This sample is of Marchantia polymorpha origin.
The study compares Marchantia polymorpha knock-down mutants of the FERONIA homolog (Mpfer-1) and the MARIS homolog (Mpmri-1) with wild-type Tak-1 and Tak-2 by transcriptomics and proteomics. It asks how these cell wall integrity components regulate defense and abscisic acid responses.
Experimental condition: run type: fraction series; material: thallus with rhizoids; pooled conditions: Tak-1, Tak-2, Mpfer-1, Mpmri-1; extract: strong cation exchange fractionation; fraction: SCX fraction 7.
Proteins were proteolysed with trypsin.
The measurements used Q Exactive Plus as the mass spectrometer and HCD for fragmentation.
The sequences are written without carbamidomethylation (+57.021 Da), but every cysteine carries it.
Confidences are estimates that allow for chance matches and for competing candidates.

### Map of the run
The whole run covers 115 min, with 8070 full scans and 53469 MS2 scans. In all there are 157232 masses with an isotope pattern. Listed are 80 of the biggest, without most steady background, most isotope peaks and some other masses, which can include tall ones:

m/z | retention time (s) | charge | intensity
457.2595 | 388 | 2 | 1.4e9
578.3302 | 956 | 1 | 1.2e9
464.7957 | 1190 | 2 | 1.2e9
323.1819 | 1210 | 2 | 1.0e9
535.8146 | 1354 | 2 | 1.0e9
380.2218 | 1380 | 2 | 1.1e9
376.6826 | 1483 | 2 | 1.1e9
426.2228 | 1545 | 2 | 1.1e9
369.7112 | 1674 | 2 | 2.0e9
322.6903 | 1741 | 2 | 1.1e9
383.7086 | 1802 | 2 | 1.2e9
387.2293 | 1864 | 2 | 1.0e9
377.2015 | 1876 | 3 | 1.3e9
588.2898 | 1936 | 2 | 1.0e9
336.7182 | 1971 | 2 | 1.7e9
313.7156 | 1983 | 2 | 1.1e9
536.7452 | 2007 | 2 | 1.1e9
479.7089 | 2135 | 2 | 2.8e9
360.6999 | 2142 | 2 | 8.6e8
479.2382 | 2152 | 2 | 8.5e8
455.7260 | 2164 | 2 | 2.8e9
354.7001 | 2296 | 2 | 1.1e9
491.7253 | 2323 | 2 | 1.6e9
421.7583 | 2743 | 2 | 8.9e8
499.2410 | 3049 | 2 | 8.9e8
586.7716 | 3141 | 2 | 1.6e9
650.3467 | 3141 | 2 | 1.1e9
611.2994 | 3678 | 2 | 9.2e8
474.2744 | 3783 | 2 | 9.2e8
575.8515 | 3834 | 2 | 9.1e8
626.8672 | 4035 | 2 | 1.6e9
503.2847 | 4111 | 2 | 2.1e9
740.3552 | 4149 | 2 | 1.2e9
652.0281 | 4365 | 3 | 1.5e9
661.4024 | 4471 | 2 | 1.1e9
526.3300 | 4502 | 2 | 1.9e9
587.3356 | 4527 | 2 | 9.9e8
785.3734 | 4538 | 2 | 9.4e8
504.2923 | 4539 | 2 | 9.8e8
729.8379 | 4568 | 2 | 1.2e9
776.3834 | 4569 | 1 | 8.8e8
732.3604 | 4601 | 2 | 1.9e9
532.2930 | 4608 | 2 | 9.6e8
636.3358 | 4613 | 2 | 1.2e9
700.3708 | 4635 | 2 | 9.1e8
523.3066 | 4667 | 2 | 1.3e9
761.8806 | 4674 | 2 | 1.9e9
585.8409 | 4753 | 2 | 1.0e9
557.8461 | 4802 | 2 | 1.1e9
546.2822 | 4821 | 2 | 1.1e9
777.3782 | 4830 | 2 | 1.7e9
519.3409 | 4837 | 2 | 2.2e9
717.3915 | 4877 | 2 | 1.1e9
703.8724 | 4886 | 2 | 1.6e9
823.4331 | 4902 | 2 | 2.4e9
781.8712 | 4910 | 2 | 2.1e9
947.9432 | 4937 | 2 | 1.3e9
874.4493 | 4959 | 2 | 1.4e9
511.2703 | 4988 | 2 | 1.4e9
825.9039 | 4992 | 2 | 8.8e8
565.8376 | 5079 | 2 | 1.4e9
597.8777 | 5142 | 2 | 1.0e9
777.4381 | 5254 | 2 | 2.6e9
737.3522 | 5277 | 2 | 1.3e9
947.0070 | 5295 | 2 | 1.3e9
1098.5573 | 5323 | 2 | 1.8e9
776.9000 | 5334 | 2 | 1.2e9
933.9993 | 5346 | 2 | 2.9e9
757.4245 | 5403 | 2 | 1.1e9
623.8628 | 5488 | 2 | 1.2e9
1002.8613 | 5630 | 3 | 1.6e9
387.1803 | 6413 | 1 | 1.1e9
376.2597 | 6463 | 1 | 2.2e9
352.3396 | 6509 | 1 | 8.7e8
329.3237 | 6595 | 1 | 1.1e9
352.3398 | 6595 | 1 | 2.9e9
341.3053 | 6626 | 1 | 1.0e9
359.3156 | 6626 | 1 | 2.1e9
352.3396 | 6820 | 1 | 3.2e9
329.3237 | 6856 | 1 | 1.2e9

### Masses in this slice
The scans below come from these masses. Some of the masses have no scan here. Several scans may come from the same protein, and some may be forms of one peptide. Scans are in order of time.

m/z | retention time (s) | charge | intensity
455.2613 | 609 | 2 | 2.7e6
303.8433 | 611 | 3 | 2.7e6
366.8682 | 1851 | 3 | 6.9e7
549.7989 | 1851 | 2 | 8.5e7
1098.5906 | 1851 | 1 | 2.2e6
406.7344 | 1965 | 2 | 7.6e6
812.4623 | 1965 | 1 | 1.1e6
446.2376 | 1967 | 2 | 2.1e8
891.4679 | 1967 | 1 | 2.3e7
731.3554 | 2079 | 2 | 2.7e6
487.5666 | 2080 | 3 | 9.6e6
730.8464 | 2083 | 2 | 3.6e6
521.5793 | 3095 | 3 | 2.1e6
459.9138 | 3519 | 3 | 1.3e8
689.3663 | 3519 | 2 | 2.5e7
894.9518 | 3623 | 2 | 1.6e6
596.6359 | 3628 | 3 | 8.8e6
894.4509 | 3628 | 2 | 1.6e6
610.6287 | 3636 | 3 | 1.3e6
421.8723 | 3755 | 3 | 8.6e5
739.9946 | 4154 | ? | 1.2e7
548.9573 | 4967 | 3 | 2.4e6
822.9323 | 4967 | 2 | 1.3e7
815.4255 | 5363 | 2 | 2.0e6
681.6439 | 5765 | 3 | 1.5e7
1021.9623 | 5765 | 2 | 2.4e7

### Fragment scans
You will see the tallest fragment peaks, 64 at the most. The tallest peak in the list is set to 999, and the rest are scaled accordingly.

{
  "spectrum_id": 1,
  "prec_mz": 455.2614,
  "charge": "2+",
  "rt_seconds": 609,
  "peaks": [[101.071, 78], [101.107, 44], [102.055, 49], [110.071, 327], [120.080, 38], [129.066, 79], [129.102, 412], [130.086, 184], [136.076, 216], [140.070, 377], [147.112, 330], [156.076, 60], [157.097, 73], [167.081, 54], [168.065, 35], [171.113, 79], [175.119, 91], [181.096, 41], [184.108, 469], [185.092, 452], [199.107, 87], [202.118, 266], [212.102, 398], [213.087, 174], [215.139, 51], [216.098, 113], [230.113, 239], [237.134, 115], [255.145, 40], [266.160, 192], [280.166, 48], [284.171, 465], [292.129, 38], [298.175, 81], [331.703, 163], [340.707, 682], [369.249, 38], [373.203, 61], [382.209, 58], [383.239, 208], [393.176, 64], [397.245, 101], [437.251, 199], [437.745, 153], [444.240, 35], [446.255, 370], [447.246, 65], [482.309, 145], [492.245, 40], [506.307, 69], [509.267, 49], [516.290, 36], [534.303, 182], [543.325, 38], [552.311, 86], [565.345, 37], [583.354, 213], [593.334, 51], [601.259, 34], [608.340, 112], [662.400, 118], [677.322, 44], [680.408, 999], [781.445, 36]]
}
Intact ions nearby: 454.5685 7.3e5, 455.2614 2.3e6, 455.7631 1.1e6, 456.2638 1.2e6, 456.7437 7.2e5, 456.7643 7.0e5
Hits:
* QTPTVVHK - 99%
Source protein: Nucleolar GTP-binding protein 1 (Mp_6g16060, A0AAF6BSK5)
Identified fragments: 101.071 [a1], 101.107 [K immonium], 110.071 [H immonium], 129.102 [y1-H2O], 130.086 [y1-NH3], 147.112 [y1], 171.113 [int. TP-CO], 181.096 [int. TP-H2O], 199.107 [int. TP], 202.118 [a2], 212.102 [b2-H2O], 213.087 [b2-NH3], 230.113 [b2], 237.134 [int. VH], 266.160 [y2-H2O], 280.166 [int. PTV-H2O], 284.171 [y2], 298.175 [int. PTV], 331.703 [y6-H2O++], 340.707 [y6++], 373.203 [b7-H2O++], 382.209 [b7++], 383.239 [y3], 397.245 [int. PTVV], 437.251 [int. TVVH], 446.255 [parent-H2O++], 482.309 [y4], 509.267 [b5-H2O], 534.303 [int. PTVVH], 565.345 [y5-H2O], 583.354 [y5], 608.340 [b6-H2O], 662.400 [y6-H2O], 680.408 [y6]

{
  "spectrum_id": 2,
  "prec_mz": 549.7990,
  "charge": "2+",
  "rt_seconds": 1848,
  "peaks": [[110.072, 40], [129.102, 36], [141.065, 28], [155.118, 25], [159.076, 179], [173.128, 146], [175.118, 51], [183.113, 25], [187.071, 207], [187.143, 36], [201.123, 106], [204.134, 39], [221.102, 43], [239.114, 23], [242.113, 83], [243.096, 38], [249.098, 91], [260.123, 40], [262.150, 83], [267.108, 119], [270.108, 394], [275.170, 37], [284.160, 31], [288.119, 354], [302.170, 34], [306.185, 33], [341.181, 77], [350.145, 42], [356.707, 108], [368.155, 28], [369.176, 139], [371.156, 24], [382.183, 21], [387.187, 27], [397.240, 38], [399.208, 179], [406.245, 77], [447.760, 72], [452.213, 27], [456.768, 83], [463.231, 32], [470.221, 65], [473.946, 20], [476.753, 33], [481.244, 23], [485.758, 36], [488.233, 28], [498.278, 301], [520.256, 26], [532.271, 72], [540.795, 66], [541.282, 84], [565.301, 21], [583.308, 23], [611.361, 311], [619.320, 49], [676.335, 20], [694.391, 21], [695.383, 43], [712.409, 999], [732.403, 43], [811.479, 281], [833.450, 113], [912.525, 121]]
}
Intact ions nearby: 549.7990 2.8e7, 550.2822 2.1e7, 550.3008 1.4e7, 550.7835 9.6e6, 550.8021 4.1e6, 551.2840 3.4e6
Hits:
* DATVTIVHSR - 99%
Source protein: Uncharacterized protein (AXG93_673s1540, A0A176WIM3)
Identified fragments: 110.072 [H immonium], 159.076 [a2], 173.128 [int. TV-CO], 175.118 [y1], 183.113 [int. TV-H2O], 187.071 [b2], 201.123 [int. TV], 260.123 [a3], 262.150 [y2], 270.108 [b3-H2O], 284.160 [int. TVT-H2O], 288.119 [b3], 302.170 [int. TVT], 306.185 [y5++], 356.707 [y6++], 369.176 [b4-H2O], 382.183 [y3-NH3], 387.187 [b4], 397.240 [y7-H2O++], 399.208 [y3], 406.245 [y7++], 447.760 [y8-H2O++], 456.768 [y8++], 470.221 [b5-H2O], 488.233 [b5], 498.278 [y4], 540.795 [parent-H2O++], 541.282 [parent-NH3++], 583.308 [b6-H2O], 611.361 [y5], 695.383 [y6-NH3], 712.409 [y6], 811.479 [y7], 912.525 [y8]
Likely co-fragmented peptide: EHTLVNMAGK/2 at m/z 550.28, with 204.134 [y2], 267.108 [b2], 275.170 [y3], 368.155 [b3], 520.256 [y5], 619.320 [y6], 732.403 [y7], 833.450 [y8]

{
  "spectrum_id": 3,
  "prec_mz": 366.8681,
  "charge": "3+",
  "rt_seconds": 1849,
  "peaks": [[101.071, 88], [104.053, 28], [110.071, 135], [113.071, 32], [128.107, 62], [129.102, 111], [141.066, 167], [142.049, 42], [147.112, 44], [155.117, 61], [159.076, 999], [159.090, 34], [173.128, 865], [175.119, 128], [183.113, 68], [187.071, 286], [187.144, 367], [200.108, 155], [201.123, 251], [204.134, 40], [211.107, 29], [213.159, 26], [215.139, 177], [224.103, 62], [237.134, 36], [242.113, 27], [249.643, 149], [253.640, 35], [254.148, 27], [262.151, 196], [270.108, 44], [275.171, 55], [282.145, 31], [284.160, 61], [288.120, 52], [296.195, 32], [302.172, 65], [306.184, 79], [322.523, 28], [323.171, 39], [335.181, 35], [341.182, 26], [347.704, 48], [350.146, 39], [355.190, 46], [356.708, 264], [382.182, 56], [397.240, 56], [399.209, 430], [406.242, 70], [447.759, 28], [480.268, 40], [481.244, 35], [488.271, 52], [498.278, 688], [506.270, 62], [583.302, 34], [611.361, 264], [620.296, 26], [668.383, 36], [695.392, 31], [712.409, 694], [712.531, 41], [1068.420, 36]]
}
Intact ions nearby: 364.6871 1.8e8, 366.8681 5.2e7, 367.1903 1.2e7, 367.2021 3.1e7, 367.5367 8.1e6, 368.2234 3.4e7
Same neutral mass as scan 2, in a different charge state and at about the same time. Recurring here: that scan's y2, y3, y4, y5, y5++, y6, y6++ and y7++.
Hits:
* DATVTIVHSR - 99%
Source protein: Uncharacterized protein (AXG93_673s1540, A0A176WIM3)
Identified fragments: 110.071 [H immonium], 159.076 [a2], 173.128 [int. TV-CO], 175.119 [y1], 183.113 [int. TV-H2O], 187.071 [b2], 187.144 [int. TI-CO], 200.108 [y3++], 201.123 [int. TV], 213.159 [int. IV], 215.139 [int. TI], 237.134 [int. VH], 249.643 [y4++], 262.151 [y2], 270.108 [b3-H2O], 284.160 [int. TVT-H2O], 288.120 [b3], 302.172 [int. TVT], 306.184 [y5++], 347.704 [y6-H2O++], 356.708 [y6++], 382.182 [y3-NH3], 397.240 [y7-H2O++], 399.209 [y3], 406.242 [y7++], 447.759 [y8-H2O++], 480.268 [y4-H2O], 498.278 [y4], 583.302 [b6-H2O], 611.361 [y5], 712.409 [y6]

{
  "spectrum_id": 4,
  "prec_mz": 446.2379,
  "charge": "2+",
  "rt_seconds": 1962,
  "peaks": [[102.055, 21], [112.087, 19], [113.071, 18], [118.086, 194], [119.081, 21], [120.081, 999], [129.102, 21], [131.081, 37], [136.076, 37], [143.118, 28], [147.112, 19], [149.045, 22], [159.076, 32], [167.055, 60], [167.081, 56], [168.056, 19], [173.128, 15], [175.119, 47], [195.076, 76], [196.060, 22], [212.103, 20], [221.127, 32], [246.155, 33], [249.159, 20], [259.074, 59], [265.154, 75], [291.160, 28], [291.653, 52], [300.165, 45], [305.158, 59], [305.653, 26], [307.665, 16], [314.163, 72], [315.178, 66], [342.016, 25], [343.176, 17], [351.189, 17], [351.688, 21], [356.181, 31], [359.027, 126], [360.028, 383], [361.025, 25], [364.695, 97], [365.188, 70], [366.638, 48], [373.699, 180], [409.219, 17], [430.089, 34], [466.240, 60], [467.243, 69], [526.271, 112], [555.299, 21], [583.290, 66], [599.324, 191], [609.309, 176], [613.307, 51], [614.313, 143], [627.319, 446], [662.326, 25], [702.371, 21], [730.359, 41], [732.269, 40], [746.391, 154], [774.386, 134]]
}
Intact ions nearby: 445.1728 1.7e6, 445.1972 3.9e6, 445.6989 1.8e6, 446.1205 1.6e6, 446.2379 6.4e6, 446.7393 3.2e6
Hits:
* ASRPNTFV - 98%
Source protein: Large ribosomal subunit protein eL20 domain-containing protein (AXG93_773s1220, A0A176WAZ8)
Identified fragments: 112.087 [R-NH3 immonium], 118.086 [y1], 120.081 [F immonium], 131.081 [a2], 159.076 [b2], 212.103 [int. PN], 265.154 [y2], 305.158 [b6-H2O++], 305.653 [b6-NH3++], 314.163 [b6++], 315.178 [b3], 526.271 [b5], 599.324 [a6], 609.309 [b6-H2O], 627.319 [b6], 746.391 [a7], 774.386 [b7]

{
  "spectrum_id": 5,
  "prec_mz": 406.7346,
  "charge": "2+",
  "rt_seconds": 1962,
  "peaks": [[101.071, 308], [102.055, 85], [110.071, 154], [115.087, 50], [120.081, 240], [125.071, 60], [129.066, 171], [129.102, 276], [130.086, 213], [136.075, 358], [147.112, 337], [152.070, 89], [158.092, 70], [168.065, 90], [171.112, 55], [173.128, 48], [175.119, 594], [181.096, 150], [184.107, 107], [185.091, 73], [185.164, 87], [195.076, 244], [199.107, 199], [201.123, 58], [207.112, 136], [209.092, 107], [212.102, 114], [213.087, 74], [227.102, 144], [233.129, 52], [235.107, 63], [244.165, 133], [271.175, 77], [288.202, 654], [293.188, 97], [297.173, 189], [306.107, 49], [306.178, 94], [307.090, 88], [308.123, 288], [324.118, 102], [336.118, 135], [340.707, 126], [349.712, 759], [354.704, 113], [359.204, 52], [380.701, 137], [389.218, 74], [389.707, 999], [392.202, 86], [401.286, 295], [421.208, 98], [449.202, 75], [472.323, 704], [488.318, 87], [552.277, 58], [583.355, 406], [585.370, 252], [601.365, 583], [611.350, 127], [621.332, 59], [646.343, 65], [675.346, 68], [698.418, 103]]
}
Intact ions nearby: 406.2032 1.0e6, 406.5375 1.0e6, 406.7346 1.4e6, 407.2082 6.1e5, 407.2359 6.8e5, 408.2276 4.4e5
Hits:
* NPEAIIR - 99%
Source protein: Uncharacterized protein (AXG93_673s1540, A0A176WIM3)
Identified fragments: 102.055 [E immonium], 158.092 [y1-NH3], 175.119 [y1], 184.107 [a2], 195.076 [b2-NH3], 199.107 [int. PE-CO], 209.092 [int. PE-H2O], 212.102 [b2], 227.102 [int. PE], 271.175 [y2-NH3], 288.202 [y2], 324.118 [b3-NH3], 340.707 [y6-H2O++], 349.712 [y6++], 401.286 [y3], 472.323 [y4], 583.355 [y5-H2O], 601.365 [y5], 698.418 [y6]

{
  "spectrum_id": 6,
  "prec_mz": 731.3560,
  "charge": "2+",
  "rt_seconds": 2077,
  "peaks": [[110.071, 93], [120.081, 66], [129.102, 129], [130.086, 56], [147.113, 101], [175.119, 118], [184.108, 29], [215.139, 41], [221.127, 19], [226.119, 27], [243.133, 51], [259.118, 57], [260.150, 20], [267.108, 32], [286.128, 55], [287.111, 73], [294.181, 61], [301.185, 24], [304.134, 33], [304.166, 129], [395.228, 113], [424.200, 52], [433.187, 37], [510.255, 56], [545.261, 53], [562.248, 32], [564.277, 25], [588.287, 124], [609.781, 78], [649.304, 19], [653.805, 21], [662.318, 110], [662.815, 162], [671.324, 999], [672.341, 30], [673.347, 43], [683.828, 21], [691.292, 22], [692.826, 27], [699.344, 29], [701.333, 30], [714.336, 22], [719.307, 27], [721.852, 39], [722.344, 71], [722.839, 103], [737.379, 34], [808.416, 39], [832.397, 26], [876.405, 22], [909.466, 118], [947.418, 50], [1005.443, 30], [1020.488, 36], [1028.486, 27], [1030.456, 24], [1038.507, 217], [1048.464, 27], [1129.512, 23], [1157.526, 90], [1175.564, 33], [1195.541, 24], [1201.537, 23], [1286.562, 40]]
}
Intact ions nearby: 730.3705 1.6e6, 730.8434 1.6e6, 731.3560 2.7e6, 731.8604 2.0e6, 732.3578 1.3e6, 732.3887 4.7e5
Hits:
* LEELEREEEER at M+1 - 90%
Source protein: Nucleolar GTP-binding protein 1 (Mp_6g16060, A0AAF6BSK5)
Identified fragments: 175.119 [y1], 215.139 [a2], 243.133 [b2], 304.166 [y2], 424.200 [y6++], 545.261 [y8++], 562.248 [y4], 609.781 [y9++], 691.292 [y5], 721.852 [parent-H2O++], 722.344 [parent-NH3++], 1028.486 [b8], 1157.526 [b9], 1201.537 [y9-NH3], 1286.562 [b10]

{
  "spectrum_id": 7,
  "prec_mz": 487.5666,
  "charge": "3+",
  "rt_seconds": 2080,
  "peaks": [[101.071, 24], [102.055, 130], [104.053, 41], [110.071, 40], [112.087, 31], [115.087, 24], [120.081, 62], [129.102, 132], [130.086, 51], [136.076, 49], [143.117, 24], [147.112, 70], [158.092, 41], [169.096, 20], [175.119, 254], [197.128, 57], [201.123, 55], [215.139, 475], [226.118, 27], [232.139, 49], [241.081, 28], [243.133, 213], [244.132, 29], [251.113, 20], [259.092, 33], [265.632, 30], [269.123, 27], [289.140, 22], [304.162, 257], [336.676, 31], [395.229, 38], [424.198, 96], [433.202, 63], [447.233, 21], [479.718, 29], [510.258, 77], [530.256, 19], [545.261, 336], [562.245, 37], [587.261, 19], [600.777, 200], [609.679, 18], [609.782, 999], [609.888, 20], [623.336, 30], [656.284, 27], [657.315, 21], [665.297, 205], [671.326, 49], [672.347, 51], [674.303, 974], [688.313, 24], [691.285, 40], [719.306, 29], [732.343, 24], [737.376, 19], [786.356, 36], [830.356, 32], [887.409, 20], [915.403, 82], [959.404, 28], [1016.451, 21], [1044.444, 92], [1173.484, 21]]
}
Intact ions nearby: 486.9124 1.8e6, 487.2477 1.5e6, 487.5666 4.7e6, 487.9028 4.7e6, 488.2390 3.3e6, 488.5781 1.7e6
Hits:
* LEELEREEEER - 99%
Source protein: Nucleolar GTP-binding protein 1 (Mp_6g16060, A0AAF6BSK5)
Identified fragments: 102.055 [E immonium], 112.087 [R-NH3 immonium], 158.092 [y1-NH3], 175.119 [y1], 215.139 [a2], 241.081 [int. EE-H2O], 243.133 [b2], 259.092 [int. EE], 304.162 [y2], 424.198 [y6++], 433.202 [y3], 479.718 [y7-H2O++], 545.261 [y8++], 562.245 [y4], 600.777 [y9-H2O++], 609.782 [y9++], 665.297 [y10-H2O++], 674.303 [y10++], 691.285 [y5], 830.356 [y6-NH3], 959.404 [y7-NH3]

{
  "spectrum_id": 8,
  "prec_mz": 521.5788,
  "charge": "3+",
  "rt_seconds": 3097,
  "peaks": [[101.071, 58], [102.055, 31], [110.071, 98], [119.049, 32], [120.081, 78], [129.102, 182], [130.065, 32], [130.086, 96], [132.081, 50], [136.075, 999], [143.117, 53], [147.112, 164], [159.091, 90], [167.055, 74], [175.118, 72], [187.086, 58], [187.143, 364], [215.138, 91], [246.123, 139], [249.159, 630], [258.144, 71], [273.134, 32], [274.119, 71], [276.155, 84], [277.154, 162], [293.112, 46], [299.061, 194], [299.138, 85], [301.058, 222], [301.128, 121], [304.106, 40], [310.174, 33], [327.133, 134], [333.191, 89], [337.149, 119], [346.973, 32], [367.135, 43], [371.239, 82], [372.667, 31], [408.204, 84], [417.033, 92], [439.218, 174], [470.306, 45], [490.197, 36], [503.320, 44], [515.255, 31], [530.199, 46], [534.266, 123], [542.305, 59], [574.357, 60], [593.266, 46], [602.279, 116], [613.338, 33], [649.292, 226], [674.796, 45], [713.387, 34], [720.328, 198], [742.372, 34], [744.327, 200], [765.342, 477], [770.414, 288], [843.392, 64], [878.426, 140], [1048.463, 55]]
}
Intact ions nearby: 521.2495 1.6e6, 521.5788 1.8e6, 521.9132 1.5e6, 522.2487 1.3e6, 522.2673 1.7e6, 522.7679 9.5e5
Hits: no reliable match

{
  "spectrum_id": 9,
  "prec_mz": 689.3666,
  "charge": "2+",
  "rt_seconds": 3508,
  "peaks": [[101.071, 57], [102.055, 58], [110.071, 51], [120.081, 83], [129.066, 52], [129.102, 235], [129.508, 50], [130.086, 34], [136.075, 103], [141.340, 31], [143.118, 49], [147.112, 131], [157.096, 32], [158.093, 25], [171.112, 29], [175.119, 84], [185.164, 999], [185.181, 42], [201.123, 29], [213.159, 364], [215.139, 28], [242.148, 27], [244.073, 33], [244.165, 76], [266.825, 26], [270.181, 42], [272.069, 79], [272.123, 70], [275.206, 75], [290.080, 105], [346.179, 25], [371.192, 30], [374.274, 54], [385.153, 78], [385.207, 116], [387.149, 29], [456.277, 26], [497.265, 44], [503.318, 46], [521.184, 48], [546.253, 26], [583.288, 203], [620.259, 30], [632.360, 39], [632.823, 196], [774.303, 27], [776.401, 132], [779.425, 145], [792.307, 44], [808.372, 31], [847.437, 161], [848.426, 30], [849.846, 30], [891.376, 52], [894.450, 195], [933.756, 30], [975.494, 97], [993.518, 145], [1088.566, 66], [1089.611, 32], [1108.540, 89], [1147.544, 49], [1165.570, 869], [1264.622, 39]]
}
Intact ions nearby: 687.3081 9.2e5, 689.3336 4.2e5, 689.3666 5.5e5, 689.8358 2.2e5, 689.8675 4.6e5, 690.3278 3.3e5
Hits:
* LVGDVDFEEVKK - 99%
Source protein: Uncharacterized protein (AXG93_673s1540, A0A176WIM3)
Identified fragments: 102.055 [E immonium], 120.081 [F immonium], 129.102 [y1-H2O], 130.086 [y1-NH3], 147.112 [y1], 157.096 [int. VG], 185.164 [a2], 213.159 [b2], 270.181 [b3], 272.123 [int. VGD], 275.206 [y2], 371.192 [int. VGDV], 374.274 [y3], 385.207 [b4], 387.149 [int. GDVD], 497.265 [y8++], 503.318 [y4], 521.184 [int. DFEE], 583.288 [y10++], 632.360 [y5], 632.823 [y11++], 779.425 [y6], 894.450 [y7], 993.518 [y8], 1108.540 [y9], 1147.544 [y10-H2O], 1165.570 [y10], 1264.622 [y11]

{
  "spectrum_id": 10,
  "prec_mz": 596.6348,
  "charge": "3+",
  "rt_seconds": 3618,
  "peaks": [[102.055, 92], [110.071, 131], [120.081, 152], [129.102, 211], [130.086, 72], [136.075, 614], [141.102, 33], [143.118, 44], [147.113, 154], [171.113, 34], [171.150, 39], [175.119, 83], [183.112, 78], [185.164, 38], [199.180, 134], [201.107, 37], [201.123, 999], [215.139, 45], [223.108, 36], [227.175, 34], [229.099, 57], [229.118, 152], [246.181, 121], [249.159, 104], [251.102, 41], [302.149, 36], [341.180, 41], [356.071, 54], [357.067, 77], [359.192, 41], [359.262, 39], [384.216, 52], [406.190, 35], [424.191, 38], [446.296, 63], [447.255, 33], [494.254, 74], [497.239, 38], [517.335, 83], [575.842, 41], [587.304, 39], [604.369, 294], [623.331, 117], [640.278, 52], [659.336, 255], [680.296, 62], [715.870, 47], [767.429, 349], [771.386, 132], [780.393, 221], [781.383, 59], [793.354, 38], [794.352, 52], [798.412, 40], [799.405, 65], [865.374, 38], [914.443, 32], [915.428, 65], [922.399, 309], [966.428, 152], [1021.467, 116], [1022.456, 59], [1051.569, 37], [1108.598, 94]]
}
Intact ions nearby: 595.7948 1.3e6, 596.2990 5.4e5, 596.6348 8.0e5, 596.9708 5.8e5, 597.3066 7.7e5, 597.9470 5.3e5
Hits:
* DLENAHGGAGVYSASLVK - 99%
Source protein: Nucleolar GTP-binding protein 1 (Mp_6g16060, A0AAF6BSK5)
Identified fragments: 102.055 [E immonium], 110.071 [H immonium], 129.102 [y1-H2O], 130.086 [y1-NH3], 136.075 [Y immonium], 147.113 [y1], 201.123 [a2], 215.139 [y4-NH3++], 223.108 [int. YS-CO], 229.118 [b2], 246.181 [y2], 251.102 [int. YS], 359.192 [int. SASL], 359.262 [y3], 384.216 [y7++], 424.191 [b9-H2O++], 446.296 [y4], 517.335 [y5], 604.369 [y6], 623.331 [y13++], 680.296 [b6], 715.870 [y15++], 767.429 [y7], 771.386 [y16-H2O++], 780.393 [y16++], 865.374 [b9], 922.399 [b10], 1021.467 [b11], 1051.569 [y11], 1108.598 [y12]

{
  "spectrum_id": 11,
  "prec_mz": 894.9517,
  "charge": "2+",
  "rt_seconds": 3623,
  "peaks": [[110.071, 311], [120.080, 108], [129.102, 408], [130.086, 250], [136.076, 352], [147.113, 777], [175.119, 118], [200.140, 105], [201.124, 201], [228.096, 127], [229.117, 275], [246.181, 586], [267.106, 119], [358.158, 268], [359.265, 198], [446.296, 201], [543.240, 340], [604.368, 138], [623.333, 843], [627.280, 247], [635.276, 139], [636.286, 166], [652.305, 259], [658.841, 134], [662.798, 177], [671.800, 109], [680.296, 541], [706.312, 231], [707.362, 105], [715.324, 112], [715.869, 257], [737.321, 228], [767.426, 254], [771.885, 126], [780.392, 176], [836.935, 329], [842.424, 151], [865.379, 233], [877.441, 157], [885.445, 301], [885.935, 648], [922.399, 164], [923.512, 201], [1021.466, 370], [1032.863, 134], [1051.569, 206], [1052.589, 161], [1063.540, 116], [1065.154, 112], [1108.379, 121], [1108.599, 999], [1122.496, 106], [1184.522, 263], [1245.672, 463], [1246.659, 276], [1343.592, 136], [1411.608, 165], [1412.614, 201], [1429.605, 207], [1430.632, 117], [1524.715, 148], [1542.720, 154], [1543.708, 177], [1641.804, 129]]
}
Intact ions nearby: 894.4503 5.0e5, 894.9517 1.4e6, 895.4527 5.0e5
Hits:
* DLENAHGGAGVYSASLVK at M+1 - 99%
Source protein: Nucleolar GTP-binding protein 1 (Mp_6g16060, A0AAF6BSK5)
Identified fragments: 110.071 [H immonium], 129.102 [y1-H2O], 130.086 [y1-NH3], 136.076 [Y immonium], 147.113 [y1], 201.124 [a2], 229.117 [b2], 246.181 [y2], 358.158 [b3], 359.265 [y3], 446.296 [y4], 543.240 [b5], 604.368 [y6], 623.333 [y13++], 627.280 [b13-H2O++], 636.286 [b13++], 652.305 [a6], 658.841 [y14++], 662.798 [b14-H2O++], 671.800 [b14++], 680.296 [b6], 706.312 [b15-H2O++], 707.362 [y15-NH3++], 715.324 [b15++], 715.869 [y15++], 737.321 [b7], 767.426 [y7], 771.885 [y16-NH3++], 780.392 [y16++], 836.935 [y17++], 865.379 [b9], 885.445 [parent-H2O++], 885.935 [parent-NH3++], 922.399 [b10], 923.512 [y9], 1021.466 [b11], 1051.569 [y11], 1108.599 [y12], 1184.522 [b12], 1245.672 [y13], 1411.608 [b15-H2O], 1412.614 [b15-NH3], 1524.715 [b16-H2O], 1542.720 [b16], 1641.804 [b17]

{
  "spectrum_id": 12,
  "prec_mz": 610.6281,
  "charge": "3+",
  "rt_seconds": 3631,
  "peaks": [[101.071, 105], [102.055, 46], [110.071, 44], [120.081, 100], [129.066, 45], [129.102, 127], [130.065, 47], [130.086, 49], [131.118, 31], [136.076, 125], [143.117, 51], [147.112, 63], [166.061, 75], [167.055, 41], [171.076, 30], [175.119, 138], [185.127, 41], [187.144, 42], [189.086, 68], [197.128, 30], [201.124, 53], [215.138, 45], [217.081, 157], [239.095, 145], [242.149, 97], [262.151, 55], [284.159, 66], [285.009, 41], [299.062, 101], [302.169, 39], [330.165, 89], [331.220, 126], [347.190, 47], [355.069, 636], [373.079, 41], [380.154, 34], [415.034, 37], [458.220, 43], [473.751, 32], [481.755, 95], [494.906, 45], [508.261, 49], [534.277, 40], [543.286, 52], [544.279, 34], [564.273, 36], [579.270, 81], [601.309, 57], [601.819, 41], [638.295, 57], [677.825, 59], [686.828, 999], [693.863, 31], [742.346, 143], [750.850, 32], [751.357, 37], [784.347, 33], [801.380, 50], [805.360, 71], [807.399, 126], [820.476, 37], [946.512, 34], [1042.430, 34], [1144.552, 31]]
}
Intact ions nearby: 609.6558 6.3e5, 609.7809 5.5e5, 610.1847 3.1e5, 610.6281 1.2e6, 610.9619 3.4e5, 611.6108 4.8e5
Hits:
* TDLQPMETLPEEDRR - 99%
Source protein: Nucleolar GTP-binding protein 1 (Mp_6g16060, A0AAF6BSK5)
Identified fragments: 101.071 [Q immonium], 102.055 [E immonium], 175.119 [y1], 187.144 [int. TL-CO], 189.086 [a2], 197.128 [int. TL-H2O], 215.138 [int. TL], 217.081 [b2], 242.149 [int. LQ], 302.169 [a3], 330.165 [b3], 331.220 [y2], 458.220 [b4], 508.261 [y8++], 564.273 [y9-NH3++], 638.295 [y10++], 677.825 [y11-H2O++], 686.828 [y11++], 742.346 [y12-NH3++], 750.850 [y12++], 751.357 [y12++ M+1], 784.347 [y6-NH3], 801.380 [y6], 807.399 [y13++], 1144.552 [y9]

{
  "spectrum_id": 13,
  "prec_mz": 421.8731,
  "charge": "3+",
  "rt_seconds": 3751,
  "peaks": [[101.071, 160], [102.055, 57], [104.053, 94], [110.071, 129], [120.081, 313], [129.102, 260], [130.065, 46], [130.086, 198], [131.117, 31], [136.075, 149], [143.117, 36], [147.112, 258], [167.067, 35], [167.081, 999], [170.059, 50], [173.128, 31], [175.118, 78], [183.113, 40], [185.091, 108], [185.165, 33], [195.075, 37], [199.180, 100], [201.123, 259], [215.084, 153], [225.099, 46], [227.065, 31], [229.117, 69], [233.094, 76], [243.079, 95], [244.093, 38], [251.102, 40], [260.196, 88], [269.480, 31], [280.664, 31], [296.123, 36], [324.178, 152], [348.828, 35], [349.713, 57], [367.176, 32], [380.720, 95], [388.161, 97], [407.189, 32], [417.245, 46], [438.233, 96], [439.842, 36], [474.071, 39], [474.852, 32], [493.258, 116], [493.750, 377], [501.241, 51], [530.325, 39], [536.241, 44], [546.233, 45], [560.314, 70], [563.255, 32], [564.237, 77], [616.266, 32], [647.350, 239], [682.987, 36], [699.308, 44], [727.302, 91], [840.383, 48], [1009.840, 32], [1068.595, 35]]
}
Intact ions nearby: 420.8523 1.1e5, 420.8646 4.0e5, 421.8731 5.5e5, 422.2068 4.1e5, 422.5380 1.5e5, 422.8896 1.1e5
Hits:
* EMQDISHYLK - 99%
Source protein: Fungal lipase-type domain-containing protein (AXG93_2190s1240, A0A176WHD8)
Identified fragments: 101.071 [Q immonium], 102.055 [a1], 104.053 [M immonium], 110.071 [H immonium], 129.102 [y1-H2O], 130.086 [y1-NH3], 136.075 [Y immonium], 147.112 [y1], 233.094 [a2], 243.079 [b2-H2O], 260.196 [y2], 280.664 [y4++], 324.178 [y5++], 380.720 [y6++], 388.161 [int. SHY], 438.233 [y7++], 493.258 [y8-H2O++], 493.750 [y8-NH3++], 501.241 [int. ISHY], 560.314 [y4], 647.350 [y5]

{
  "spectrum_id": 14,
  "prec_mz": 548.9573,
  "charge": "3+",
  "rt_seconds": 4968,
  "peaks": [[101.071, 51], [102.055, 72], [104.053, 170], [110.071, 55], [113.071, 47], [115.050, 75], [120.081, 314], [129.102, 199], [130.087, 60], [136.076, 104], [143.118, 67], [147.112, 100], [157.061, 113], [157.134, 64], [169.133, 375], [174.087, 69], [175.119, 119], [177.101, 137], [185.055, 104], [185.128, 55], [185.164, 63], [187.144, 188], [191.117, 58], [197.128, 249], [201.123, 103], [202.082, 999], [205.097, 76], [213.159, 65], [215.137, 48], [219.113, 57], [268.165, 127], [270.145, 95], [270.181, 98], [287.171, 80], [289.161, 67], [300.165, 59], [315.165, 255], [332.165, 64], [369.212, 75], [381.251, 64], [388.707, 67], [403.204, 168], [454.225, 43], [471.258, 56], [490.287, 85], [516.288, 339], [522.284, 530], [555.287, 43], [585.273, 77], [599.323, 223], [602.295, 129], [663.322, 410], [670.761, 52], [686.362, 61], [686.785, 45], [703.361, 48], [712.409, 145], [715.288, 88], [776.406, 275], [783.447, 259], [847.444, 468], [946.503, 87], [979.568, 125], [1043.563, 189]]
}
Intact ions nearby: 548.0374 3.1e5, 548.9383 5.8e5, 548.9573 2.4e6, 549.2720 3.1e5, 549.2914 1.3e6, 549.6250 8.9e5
Hits:
* SNIVGMPVALM(+15.99)LNNR - 99%
Source protein: Uncharacterized protein (AXG93_673s1540, A0A176WIM3)
Identified fragments: 104.053 [M immonium], 157.134 [int. AL-CO], 169.133 [int. PV-CO], 174.087 [a2], 175.119 [y1], 185.055 [b2-NH3], 185.128 [int. AL], 185.164 [int. IV-CO], 197.128 [int. PV], 202.082 [b2], 213.159 [int. IV], 268.165 [int. PVA], 270.181 [int. IVG], 287.171 [a3], 289.161 [y2], 300.165 [y5-CH4SO++], 315.165 [b3], 332.165 [y5++], 381.251 [int. PVAL], 388.707 [y6++], 403.204 [y3], 454.225 [b5-NH3], 471.258 [b5], 490.287 [y9-CH4SO++], 516.288 [y4], 522.284 [y9++], 585.273 [b6-NH3], 599.323 [y5-CH4SO], 602.295 [b6], 663.322 [y5], 712.409 [y6-CH4SO], 776.406 [y6], 783.447 [y7-CH4SO], 847.444 [y7], 946.503 [y8], 979.568 [y9-CH4SO], 1043.563 [y9]

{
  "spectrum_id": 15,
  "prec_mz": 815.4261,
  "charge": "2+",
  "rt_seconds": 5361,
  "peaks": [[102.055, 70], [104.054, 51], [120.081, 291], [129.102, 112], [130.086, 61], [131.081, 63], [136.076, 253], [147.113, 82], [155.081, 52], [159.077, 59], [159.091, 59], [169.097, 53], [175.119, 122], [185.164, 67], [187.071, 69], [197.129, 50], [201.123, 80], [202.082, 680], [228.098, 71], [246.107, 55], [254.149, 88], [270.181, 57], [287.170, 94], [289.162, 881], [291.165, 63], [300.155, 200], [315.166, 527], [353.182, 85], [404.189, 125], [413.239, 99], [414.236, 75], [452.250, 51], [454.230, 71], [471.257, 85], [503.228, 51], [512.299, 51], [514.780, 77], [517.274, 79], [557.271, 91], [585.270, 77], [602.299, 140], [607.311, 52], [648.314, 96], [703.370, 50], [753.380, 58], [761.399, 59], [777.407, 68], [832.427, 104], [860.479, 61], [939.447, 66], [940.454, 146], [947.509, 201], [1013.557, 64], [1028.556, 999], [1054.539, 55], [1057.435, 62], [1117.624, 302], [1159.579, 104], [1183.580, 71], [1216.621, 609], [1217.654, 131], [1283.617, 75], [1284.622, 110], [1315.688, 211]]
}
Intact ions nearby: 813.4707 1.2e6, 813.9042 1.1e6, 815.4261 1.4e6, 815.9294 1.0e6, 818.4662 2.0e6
Relative to scan 14, the neutral mass is about 15.01 Da lighter. Recurring here: that scan's b2, b3, b5, b6, y1 and y2. Shifted by that mass, divided by the ion's charge: scan 14's y5 to 648.314, y6 to 761.399, y7 to 832.427, y9 to 1028.556, y9++ to 514.780.
Hits:
* SNIVGMPVALMLN(+0.98)NR - 95%
Source protein: Uncharacterized protein (AXG93_673s1540, A0A176WIM3)
Identified fragments: 104.054 [M immonium], 175.119 [y1], 197.129 [int. PV], 202.082 [b2], 270.181 [int. IVG], 287.170 [a3], 289.162 [y2], 315.166 [b3], 404.189 [y3], 414.236 [b4], 454.230 [b5-NH3], 471.257 [b5], 514.780 [y9++], 517.274 [y4], 585.270 [b6-NH3], 602.299 [b6], 648.314 [y5], 761.399 [y6], 832.427 [y7], 1028.556 [y9], 1216.621 [y11], 1315.688 [y12]

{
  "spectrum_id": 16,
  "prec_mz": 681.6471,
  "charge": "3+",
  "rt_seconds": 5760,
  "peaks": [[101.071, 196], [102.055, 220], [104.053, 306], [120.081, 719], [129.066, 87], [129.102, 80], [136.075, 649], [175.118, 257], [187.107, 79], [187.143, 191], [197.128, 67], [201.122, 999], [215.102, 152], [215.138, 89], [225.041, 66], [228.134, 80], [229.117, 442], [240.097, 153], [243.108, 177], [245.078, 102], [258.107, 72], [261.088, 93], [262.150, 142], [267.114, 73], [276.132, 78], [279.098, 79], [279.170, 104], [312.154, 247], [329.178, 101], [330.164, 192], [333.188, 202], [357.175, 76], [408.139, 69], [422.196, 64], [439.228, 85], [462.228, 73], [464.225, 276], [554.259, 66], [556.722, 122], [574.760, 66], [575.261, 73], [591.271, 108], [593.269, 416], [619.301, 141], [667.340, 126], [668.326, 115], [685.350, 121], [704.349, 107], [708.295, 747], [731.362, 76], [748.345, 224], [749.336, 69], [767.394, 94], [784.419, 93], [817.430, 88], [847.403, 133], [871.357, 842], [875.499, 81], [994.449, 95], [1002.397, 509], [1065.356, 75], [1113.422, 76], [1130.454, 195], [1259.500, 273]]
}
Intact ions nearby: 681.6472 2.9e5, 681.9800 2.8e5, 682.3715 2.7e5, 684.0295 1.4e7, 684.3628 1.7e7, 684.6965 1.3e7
Hits:
* DITLNGAVEQMYDEMASR - 90%
Source protein: Large ribosomal subunit protein eL20 domain-containing protein (AXG93_773s1220, A0A176WAZ8)
Identified fragments: 101.071 [Q immonium], 102.055 [E immonium], 104.053 [M immonium], 129.066 [int. GA], 136.075 [Y immonium], 175.118 [y1], 187.143 [int. IT-CO], 197.128 [int. IT-H2O], 201.122 [a2], 215.138 [int. IT], 228.134 [int. LN], 229.117 [b2], 240.097 [int. EQ-H2O], 243.108 [int. NGA], 245.078 [int. DE], 258.107 [int. EQ], 261.088 [int. EM], 262.150 [y2], 279.098 [int. YD], 312.154 [b3-H2O], 329.178 [int. TLN], 330.164 [b3], 333.188 [y3], 357.175 [int. VEQ], 408.139 [int. YDE], 464.225 [y4], 556.722 [y9-H2O++], 575.261 [y5-H2O], 593.269 [y5], 667.340 [b7-H2O], 668.326 [b7-NH3], 685.350 [b7], 708.295 [y6], 767.394 [b8-NH3], 784.419 [b8], 871.357 [y7], 1002.397 [y8], 1113.422 [y9-NH3], 1130.454 [y9], 1259.500 [y10]

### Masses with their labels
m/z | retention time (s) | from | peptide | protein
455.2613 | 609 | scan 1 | QTPTVVHK | Nucleolar GTP-binding protein 1 (A0AAF6BSK5)
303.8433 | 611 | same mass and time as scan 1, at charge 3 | QTPTVVHK | Nucleolar GTP-binding protein 1 (A0AAF6BSK5)
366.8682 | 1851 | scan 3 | DATVTIVHSR | Uncharacterized protein (A0A176WIM3)
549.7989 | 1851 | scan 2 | DATVTIVHSR | Uncharacterized protein (A0A176WIM3)
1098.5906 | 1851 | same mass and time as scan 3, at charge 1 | DATVTIVHSR | Uncharacterized protein (A0A176WIM3)
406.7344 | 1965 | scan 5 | NPEAIIR | Uncharacterized protein (A0A176WIM3)
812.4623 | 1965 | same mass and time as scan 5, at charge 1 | NPEAIIR | Uncharacterized protein (A0A176WIM3)
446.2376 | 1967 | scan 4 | ASRPNTFV | Large ribosomal subunit protein eL20 domain-containing protein (A0A176WAZ8)
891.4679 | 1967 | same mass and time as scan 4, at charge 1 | ASRPNTFV | Large ribosomal subunit protein eL20 domain-containing protein (A0A176WAZ8)
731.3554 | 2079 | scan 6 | LEELEREEEER at M+1 | Nucleolar GTP-binding protein 1 (A0AAF6BSK5)
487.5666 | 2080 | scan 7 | LEELEREEEER | Nucleolar GTP-binding protein 1 (A0AAF6BSK5)
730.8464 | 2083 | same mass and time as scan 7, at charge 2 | LEELEREEEER | Nucleolar GTP-binding protein 1 (A0AAF6BSK5)
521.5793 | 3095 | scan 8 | not assigned | -
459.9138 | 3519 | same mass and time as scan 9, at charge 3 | LVGDVDFEEVKK | Uncharacterized protein (A0A176WIM3)
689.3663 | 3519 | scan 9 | LVGDVDFEEVKK | Uncharacterized protein (A0A176WIM3)
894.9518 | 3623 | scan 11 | DLENAHGGAGVYSASLVK at M+1 | Nucleolar GTP-binding protein 1 (A0AAF6BSK5)
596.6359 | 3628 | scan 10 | DLENAHGGAGVYSASLVK | Nucleolar GTP-binding protein 1 (A0AAF6BSK5)
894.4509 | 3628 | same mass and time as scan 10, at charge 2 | DLENAHGGAGVYSASLVK | Nucleolar GTP-binding protein 1 (A0AAF6BSK5)
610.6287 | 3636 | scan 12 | TDLQPMETLPEEDRR | Nucleolar GTP-binding protein 1 (A0AAF6BSK5)
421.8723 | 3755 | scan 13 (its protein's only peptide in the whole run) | EMQDISHYLK | Fungal lipase-type domain-containing protein (A0A176WHD8) (rests on one peptide)
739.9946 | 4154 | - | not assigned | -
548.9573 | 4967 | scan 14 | SNIVGMPVALM(+15.99)LNNR | Uncharacterized protein (A0A176WIM3)
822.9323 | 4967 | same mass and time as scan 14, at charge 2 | SNIVGMPVALM(+15.99)LNNR | Uncharacterized protein (A0A176WIM3)
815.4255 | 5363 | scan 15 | SNIVGMPVALMLN(+0.98)NR | Uncharacterized protein (A0A176WIM3)
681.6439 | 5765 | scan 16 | DITLNGAVEQMYDEMASR | Large ribosomal subunit protein eL20 domain-containing protein (A0A176WAZ8)
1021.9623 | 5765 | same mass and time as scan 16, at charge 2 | DITLNGAVEQMYDEMASR | Large ribosomal subunit protein eL20 domain-containing protein (A0A176WAZ8)

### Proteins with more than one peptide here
- Scans 1, 6, 7, 10, 11 and 12: 4 peptides of Nucleolar GTP-binding protein 1 (Mp_6g16060, A0AAF6BSK5). These scans cover residues 29-36, 291-305, 416-433 and 468-478 of its 670 residues.
- Scans 2, 3, 5, 9, 14 and 15: 4 peptides of Uncharacterized protein (AXG93_673s1540, A0A176WIM3). These scans cover residues 174-198, 201-207 and 252-263 of its 299 residues.
- Scans 4 and 16: 2 peptides of Large ribosomal subunit protein eL20 domain-containing protein (AXG93_773s1220, A0A176WAZ8). These scans cover residues 142-159 and 215-222 of its 222 residues.